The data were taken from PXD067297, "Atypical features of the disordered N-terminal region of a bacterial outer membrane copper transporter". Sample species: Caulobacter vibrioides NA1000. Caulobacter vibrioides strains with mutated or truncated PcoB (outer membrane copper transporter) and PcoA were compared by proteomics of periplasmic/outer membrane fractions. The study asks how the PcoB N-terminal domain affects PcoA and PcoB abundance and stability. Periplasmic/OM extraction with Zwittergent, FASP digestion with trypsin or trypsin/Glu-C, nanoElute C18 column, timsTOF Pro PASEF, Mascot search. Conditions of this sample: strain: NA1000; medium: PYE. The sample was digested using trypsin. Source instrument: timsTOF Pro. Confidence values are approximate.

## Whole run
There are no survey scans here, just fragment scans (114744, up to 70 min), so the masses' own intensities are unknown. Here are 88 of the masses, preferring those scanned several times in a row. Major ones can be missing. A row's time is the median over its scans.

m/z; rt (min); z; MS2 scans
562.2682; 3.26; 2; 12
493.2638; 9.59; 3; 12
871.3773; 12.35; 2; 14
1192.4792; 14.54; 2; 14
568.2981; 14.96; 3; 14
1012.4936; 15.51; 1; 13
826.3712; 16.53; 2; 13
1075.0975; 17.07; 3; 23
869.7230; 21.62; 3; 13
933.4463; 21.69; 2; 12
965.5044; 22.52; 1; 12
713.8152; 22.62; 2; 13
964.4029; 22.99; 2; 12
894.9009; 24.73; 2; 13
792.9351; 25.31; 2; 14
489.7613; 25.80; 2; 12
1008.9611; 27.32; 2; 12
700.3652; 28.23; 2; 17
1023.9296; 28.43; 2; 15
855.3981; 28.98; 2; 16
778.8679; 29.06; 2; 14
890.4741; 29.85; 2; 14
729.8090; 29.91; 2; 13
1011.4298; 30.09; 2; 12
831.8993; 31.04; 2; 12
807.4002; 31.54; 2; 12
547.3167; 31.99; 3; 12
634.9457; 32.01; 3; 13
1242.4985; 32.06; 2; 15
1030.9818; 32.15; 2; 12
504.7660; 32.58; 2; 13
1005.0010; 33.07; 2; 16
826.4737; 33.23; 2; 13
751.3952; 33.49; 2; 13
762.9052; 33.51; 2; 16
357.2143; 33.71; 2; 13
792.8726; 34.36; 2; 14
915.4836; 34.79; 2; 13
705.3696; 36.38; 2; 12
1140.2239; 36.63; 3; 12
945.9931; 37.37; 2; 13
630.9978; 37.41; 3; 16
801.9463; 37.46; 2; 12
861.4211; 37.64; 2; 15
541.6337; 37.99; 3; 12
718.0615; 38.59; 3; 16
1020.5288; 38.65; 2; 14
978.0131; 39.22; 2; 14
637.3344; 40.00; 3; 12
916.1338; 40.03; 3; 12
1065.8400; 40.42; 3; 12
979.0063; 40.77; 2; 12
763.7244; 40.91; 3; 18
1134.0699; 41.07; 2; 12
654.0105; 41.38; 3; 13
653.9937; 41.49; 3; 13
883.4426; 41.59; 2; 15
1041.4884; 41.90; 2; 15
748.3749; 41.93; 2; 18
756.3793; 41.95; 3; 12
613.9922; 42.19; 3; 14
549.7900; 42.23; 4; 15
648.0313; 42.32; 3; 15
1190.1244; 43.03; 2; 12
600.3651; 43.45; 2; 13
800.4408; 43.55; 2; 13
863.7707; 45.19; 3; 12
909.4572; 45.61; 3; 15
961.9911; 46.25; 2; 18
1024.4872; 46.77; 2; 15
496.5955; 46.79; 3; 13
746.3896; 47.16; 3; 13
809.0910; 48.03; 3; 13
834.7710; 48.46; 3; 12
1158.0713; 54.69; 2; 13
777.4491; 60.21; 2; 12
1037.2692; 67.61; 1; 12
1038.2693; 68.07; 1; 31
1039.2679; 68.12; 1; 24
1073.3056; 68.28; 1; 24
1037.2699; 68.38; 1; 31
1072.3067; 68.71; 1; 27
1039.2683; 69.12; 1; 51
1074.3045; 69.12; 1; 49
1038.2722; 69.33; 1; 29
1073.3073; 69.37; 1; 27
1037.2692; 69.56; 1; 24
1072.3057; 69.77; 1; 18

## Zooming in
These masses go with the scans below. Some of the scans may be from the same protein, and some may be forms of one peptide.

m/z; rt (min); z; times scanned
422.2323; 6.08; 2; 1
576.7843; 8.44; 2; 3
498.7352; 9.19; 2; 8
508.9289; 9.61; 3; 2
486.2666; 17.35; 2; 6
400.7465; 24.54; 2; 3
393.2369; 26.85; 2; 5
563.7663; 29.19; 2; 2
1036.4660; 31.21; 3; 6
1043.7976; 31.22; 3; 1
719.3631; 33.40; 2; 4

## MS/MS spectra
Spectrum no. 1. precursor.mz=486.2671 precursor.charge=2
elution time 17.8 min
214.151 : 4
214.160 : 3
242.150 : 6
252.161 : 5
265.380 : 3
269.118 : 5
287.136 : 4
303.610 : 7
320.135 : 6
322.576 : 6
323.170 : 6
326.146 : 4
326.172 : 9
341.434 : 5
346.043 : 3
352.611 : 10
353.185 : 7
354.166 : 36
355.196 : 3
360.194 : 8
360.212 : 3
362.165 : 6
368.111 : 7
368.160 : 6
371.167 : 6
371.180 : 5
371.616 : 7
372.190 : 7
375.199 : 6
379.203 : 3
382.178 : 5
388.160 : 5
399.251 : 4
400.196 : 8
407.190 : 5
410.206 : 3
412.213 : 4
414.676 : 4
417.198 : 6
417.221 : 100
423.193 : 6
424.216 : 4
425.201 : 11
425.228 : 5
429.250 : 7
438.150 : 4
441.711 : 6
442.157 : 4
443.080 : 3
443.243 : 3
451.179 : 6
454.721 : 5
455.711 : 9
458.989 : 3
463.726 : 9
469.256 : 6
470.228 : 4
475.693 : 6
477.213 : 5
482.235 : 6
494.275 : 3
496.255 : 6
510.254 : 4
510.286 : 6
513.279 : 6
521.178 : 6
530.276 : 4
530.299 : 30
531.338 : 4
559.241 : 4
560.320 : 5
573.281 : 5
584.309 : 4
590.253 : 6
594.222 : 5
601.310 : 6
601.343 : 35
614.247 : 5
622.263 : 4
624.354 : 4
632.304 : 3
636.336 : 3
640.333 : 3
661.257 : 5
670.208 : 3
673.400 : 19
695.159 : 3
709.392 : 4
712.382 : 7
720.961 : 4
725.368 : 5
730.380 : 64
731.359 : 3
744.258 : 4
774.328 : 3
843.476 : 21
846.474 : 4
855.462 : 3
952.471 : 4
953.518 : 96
Fragment matches:
y3 360.194
y4 417.221
y5 530.299
y6 601.343
y7 730.380
y8 843.476
b2 242.150
y4-NH3 400.196
y5-NH3 513.279
y6-NH3 584.309
y7-H2O 712.382
b3-H2O 353.185
b3-NH3 354.166
b4-H2O 424.216
b4-NH3 425.201
a2 214.151
Putative IDs: {"QLEAIGGQR": "99%"}
Source protein: 3-oxoadipyl-CoA thiolase (CCNA_01168, A0A0H3C6M9)

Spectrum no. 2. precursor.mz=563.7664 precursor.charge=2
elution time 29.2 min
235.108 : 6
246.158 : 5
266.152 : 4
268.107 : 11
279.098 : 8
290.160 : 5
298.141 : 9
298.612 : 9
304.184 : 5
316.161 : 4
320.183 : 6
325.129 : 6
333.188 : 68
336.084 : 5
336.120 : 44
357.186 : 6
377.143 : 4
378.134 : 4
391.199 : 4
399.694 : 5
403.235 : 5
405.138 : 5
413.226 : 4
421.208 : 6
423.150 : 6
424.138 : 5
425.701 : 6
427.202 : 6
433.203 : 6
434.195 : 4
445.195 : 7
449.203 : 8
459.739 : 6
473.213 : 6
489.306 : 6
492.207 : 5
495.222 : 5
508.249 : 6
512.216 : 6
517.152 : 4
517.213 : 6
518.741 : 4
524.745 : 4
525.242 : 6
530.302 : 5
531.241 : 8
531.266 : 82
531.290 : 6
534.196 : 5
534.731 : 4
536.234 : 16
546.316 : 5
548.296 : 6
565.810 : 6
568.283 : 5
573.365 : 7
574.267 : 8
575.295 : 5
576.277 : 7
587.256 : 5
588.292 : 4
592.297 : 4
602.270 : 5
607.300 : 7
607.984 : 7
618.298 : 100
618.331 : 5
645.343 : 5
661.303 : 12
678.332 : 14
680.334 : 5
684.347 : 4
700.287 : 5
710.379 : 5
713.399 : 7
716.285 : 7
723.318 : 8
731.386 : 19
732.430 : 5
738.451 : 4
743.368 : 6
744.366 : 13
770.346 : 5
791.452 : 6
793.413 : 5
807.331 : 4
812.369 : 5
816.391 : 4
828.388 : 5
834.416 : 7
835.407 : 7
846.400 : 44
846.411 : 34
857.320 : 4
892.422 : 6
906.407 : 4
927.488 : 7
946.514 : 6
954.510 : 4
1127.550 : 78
Fragment matches: no ion series assigned
Putative IDs: no confident match

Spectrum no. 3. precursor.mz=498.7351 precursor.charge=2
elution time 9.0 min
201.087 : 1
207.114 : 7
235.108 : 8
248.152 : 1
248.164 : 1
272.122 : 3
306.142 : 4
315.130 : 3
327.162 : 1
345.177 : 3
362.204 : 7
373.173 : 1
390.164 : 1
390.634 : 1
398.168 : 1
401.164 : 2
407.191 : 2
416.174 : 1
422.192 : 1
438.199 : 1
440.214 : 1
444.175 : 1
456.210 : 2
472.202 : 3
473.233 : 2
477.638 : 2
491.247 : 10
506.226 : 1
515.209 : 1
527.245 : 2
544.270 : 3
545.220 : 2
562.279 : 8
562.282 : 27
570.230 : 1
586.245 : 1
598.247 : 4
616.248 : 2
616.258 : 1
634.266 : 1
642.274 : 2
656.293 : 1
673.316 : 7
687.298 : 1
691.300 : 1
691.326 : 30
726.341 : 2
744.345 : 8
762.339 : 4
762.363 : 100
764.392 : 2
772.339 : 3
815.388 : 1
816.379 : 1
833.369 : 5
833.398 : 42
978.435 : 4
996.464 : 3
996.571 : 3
Fragment matches:
y2 248.164
y3 362.204
y4 491.247
y5 562.282
y6 691.326
y7 762.363
y8 833.398
b2 235.108
b3 306.142
b5 506.226
y3-NH3 345.177
y4-H2O 473.233
y5-H2O 544.270
y6-H2O 673.316
y7-H2O 744.345
y7-NH3^2 373.173
y8-H2O 815.388
y8-NH3 816.379
a2 207.114
precursor 996.464
internal-AE 201.087
internal-AAE 272.122
internal-AEN 315.130
internal-AEAE 401.164
internal-EAEN 444.175
Putative IDs: {"YAAEAENTK": "99%"}
Source protein: Protein GrpE (grpE, B8GXP4)

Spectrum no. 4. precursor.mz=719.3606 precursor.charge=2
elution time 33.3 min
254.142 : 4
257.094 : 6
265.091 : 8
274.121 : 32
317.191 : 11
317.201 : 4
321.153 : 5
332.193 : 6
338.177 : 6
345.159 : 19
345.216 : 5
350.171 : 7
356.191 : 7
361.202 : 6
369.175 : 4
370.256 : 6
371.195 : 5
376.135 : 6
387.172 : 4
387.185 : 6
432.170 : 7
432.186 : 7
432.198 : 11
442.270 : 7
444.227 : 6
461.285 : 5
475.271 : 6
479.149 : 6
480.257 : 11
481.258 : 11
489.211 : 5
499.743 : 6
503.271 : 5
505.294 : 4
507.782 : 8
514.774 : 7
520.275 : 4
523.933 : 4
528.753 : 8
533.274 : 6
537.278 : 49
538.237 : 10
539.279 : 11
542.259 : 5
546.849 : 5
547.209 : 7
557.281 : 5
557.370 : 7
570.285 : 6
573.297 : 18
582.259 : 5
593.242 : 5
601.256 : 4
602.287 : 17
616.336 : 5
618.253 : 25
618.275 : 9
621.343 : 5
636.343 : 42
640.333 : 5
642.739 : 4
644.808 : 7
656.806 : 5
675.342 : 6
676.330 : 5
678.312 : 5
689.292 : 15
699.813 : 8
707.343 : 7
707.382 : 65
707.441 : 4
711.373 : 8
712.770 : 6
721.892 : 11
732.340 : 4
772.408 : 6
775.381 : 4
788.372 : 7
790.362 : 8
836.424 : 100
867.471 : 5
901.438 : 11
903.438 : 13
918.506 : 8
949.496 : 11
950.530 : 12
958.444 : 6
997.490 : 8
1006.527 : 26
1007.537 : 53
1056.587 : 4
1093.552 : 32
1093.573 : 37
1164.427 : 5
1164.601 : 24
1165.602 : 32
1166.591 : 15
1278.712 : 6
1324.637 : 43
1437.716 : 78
Fragment matches:
y3 317.191
y4 480.257
y5 537.278
y6 636.343
y7 707.382
y8 836.424
y9 949.496
y10 1006.527
y11 1093.573
y12 1164.601
y13 1324.637
b2 274.121
b3 345.159
b4 432.186
b5 489.211
b6 602.287
b9 901.438
precursor 1437.716
internal-SGLE 387.185
y12 13C 1165.602
Putative IDs: {"LC(cam)ASGLEAVGYAAR": "99%"}
Source protein: 3-oxoadipyl-CoA thiolase (CCNA_01168, A0A0H3C6M9)

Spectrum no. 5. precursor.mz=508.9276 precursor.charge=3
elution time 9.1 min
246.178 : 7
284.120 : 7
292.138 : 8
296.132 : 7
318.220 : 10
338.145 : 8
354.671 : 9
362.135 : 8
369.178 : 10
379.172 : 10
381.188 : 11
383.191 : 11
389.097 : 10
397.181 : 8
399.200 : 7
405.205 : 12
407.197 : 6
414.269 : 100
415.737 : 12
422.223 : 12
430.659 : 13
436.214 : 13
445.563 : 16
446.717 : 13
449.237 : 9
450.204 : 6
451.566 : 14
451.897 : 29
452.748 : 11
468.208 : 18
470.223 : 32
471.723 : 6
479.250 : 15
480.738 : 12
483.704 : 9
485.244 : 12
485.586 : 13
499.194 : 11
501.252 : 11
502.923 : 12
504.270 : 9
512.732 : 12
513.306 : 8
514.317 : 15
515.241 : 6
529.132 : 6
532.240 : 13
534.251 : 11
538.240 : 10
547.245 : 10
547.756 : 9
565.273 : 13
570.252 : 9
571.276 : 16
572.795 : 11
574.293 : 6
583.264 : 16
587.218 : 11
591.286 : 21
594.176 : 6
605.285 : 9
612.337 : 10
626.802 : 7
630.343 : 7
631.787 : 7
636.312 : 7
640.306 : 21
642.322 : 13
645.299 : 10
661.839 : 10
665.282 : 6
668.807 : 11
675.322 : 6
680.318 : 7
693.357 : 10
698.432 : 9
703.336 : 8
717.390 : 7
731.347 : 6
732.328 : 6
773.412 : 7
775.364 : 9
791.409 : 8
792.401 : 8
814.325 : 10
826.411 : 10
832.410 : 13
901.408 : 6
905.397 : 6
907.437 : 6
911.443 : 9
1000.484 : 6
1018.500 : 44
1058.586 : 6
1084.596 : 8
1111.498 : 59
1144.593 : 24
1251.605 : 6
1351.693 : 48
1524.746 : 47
Fragment matches:
y2 246.178
y4 414.269
y6 630.343
y7 717.390
y8 832.410
y11 1144.593
y11^2 572.795
y13^3 451.566
y14^3 485.244
b4 381.188
b6 565.273
b7 693.357
b11 1111.498
b13^2 640.306
y6-H2O 612.337
b5-H2O 450.204
b11-H2O^2 547.245
b13-NH3^2 631.787
precursor-H2O^3 502.923
internal-DPAV 383.191
internal-TAHS 397.181
Putative IDs: {"ATAHSPKDSTDPAVK": "99%"}
Source protein: Protein GrpE (grpE, B8GXP4)

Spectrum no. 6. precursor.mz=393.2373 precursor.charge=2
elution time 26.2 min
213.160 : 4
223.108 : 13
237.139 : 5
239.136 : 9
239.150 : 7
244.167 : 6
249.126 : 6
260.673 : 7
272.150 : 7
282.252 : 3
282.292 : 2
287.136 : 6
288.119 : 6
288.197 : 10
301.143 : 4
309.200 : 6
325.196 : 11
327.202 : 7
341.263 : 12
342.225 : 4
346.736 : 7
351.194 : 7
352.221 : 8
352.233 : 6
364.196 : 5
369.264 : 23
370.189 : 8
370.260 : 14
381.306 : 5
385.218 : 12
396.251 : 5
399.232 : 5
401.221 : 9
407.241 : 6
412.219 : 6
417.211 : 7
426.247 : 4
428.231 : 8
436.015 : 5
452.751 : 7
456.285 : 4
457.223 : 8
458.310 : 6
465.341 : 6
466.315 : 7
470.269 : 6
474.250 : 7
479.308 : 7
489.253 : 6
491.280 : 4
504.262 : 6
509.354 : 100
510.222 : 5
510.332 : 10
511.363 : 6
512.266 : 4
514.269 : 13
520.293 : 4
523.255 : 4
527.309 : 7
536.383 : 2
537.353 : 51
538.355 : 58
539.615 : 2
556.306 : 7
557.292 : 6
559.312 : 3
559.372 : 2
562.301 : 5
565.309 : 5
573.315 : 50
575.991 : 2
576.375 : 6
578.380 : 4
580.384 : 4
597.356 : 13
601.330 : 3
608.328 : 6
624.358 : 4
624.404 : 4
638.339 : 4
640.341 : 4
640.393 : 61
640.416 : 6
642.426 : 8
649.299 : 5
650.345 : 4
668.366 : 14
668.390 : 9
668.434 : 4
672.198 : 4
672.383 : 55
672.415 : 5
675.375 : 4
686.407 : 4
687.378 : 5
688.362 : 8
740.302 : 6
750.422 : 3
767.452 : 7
Fragment matches:
y2 249.126
y4 417.211
y5 573.315
y6 672.383
b2 213.160
b3 369.264
b4 466.315
b5 537.353
b6 668.390
b3-NH3 352.233
a3 341.263
a5 509.354
a6 640.393
internal-RPA 325.196
Putative IDs: {"LVRPAMV": "98%"}
Source protein: Protein GrpE (grpE, B8GXP4)

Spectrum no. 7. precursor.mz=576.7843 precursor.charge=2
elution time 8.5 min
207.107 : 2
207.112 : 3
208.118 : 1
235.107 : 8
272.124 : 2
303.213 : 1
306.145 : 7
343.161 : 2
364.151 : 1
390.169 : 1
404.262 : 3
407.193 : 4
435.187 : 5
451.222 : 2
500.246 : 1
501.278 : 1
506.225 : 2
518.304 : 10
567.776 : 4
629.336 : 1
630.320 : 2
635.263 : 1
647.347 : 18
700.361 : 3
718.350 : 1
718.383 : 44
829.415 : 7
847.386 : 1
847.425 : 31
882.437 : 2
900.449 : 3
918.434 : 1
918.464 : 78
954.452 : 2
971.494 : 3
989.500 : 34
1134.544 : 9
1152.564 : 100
Compared with scan 3, this peptide measures about 156.10 Da heavier. Recurring here: that scan's b2, b3 and b5. Moved by the same mass: that scan's y2 to 404.262 (y3 here), y3 to 518.304 (y4 here), y4 to 647.347 (y5 here), y5 to 718.383 (y6 here), y6 to 847.425 (y7 here).
Fragment matches:
y2 303.213
y3 404.262
y4 518.304
y5 647.347
y6 718.383
y7 847.425
y8 918.464
y9 989.500
b2 235.107
b3 306.145
b4 435.187
b5 506.225
b6 635.263
y4-NH3 501.278
y5-H2O 629.336
y5-NH3 630.320
y7-H2O 829.415
y8-H2O 900.449
y8-NH3^2 451.222
y9-H2O 971.494
a2 207.112
a4 407.193
precursor-H2O^2 567.776
precursor 1152.564
internal-AAE 272.124
internal-AAEA 343.161
Putative IDs: {"YAAEAENTKR": "99%"}
Source protein: Protein GrpE (grpE, B8GXP4)

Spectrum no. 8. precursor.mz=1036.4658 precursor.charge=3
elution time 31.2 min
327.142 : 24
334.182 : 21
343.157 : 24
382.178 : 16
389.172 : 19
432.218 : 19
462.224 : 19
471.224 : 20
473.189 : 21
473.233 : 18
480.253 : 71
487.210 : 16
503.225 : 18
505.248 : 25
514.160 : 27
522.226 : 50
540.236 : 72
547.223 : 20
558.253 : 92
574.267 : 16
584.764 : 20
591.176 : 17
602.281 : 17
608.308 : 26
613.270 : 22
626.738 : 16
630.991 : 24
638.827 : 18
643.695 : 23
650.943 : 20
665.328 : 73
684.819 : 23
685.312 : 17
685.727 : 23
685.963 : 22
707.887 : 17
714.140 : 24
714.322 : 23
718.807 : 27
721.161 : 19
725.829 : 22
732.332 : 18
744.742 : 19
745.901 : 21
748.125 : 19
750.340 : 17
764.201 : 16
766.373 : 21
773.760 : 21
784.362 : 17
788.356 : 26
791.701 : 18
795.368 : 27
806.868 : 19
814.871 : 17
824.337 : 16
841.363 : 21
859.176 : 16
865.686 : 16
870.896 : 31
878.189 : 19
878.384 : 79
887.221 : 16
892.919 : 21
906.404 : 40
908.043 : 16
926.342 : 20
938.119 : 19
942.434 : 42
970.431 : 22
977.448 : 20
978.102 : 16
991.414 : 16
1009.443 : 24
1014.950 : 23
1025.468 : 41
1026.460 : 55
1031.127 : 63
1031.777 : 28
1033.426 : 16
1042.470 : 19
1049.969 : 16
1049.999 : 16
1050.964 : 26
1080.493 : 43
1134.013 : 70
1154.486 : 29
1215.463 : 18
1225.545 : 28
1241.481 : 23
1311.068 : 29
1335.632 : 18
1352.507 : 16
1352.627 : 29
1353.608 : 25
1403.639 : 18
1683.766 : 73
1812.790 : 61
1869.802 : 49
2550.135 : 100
Fragment matches:
y4 480.253
y6 608.308
y7 665.328
y8 766.373
y11 1025.468
y12 1154.486
y13 1225.545
y13^2 613.270
y19^2 878.384
y20 1869.802
y23^2 1049.969
y25^2 1134.013
y28 2550.135
b6 471.224
b7 558.253
b10 841.363
b12 1009.443
b13 1080.493
b16 1352.627
b19 1683.766
b5-H2O 382.178
b7-H2O 540.236
Putative IDs: {"GSTGPASPDAPAASANPYAGAAAEGDSTGGAFDAK": "90%"}
Source protein: Protein GrpE (grpE, B8GXP4)

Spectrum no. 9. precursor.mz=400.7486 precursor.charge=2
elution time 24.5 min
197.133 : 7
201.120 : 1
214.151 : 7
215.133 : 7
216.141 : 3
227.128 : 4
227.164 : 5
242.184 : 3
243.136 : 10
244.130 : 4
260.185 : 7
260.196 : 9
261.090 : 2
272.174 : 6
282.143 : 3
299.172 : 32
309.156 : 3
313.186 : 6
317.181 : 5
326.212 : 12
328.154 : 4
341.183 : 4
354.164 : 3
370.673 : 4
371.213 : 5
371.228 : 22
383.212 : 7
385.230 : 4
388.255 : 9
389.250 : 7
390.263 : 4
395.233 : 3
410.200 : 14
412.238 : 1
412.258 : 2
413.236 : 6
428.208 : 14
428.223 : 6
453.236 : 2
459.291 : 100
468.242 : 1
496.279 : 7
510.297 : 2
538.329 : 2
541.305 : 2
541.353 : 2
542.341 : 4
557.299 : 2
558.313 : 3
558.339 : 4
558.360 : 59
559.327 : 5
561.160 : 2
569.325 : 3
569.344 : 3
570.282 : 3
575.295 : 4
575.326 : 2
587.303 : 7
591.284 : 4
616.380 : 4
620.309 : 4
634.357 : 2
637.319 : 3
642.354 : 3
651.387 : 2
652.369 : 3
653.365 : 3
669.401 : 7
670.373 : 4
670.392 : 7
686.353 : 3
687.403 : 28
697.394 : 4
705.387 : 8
Fragment matches:
y2 260.196
y3 388.255
y4 459.291
y5 558.360
y6 687.403
b2 243.136
b4 413.236
y2-H2O 242.184
y3-NH3 371.228
y6-NH3 670.373
b4-H2O 395.233
internal-VAQ 299.172
internal-AQL 313.186
internal-VAQL 412.258
Putative IDs: {"LEVAQLK": "99%"}
Source protein: Protein GrpE (grpE, B8GXP4)

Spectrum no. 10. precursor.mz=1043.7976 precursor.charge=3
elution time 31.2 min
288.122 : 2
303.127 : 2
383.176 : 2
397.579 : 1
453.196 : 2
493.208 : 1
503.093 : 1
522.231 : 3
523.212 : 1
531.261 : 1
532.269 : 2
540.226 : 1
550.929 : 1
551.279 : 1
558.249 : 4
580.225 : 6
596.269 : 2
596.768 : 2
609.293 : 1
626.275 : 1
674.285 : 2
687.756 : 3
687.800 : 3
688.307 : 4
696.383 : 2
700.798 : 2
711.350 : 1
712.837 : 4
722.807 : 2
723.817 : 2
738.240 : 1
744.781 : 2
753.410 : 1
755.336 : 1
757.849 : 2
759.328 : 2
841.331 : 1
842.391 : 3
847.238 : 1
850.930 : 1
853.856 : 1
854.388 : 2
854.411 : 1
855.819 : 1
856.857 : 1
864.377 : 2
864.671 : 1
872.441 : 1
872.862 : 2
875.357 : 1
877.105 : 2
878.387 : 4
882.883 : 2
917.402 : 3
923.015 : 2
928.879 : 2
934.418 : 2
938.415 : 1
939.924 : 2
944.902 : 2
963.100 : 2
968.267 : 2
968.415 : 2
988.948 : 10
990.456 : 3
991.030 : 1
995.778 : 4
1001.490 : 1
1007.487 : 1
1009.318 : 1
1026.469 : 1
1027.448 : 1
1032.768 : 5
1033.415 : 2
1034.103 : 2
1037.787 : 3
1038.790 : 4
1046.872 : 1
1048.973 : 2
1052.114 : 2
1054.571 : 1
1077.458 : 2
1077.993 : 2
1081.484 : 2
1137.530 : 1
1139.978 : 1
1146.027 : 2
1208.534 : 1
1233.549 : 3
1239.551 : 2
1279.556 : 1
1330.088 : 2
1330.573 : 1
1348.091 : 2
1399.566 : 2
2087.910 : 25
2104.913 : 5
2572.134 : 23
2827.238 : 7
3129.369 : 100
Fragment matches: no ion series assigned
Putative IDs: no confident match

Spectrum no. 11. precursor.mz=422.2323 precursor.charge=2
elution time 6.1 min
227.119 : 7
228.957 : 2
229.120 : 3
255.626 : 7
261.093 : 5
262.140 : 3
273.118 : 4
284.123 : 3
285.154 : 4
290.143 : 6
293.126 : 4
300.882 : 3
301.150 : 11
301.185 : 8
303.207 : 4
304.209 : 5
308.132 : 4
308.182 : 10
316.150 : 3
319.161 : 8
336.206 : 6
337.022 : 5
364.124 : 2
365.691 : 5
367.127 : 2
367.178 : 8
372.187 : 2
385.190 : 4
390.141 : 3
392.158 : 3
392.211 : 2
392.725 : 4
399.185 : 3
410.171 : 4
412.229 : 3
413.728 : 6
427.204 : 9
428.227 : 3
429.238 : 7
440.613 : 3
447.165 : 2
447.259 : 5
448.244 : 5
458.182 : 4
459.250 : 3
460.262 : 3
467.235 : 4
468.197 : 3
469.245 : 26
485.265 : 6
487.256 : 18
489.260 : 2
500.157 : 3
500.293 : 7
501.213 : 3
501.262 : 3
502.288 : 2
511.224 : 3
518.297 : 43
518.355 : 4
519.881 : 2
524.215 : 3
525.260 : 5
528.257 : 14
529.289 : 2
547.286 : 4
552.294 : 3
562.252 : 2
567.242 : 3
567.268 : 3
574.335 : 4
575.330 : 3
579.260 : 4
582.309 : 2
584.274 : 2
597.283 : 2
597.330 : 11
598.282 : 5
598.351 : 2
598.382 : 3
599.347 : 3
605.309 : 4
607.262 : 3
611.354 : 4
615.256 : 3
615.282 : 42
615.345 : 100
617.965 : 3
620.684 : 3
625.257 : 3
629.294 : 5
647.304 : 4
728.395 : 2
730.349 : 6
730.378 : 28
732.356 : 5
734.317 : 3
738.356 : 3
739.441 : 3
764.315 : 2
Fragment matches:
y2 262.140
y3 319.161
y4 447.259
y5 518.297
y6 615.345
y6^2 308.182
y7 730.378
y7^2 365.691
b2 229.120
y3-H2O 301.150
y4-H2O 429.238
y5-H2O 500.293
y5-NH3 501.262
y6-H2O 597.330
precursor-NH3^2 413.728
internal-AKGD 372.187
internal-PAKGD 469.245
Putative IDs: {"IDPAKGDK": "99%"}
Source protein: Protein GrpE (grpE, B8GXP4)

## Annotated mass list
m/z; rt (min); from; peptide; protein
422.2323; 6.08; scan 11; IDPAKGDK; grpE
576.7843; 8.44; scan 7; YAAEAENTKR; grpE
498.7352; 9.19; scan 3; YAAEAENTK; grpE
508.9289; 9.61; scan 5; ATAHSPKDSTDPAVK; grpE
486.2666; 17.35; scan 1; QLEAIGGQR; 3-oxoadipyl-CoA thiolase (A0A0H3C6M9)
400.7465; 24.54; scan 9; LEVAQLK; grpE
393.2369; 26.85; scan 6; LVRPAMV; grpE
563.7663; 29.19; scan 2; unknown; -
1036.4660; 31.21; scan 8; GSTGPASPDAPAASANPYAGAAAEGDSTGGAFDAK; grpE
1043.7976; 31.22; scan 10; unknown; -
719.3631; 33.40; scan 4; LC(cam)ASGLEAVGYAAR; 3-oxoadipyl-CoA thiolase (A0A0H3C6M9)

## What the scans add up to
- Scans 1 and 4: 2 peptides of 3-oxoadipyl-CoA thiolase (CCNA_01168, A0A0H3C6M9). These scans cover residues 89-102 and 371-379 of its 399 residues.
- Scans 3, 5, 6, 7, 8, 9 and 11: 7 peptides of Protein GrpE (grpE, B8GXP4). These scans cover residues 27-33, 39-48, 79-93, 118-125, 161-167 and 173-207 of its 208 residues.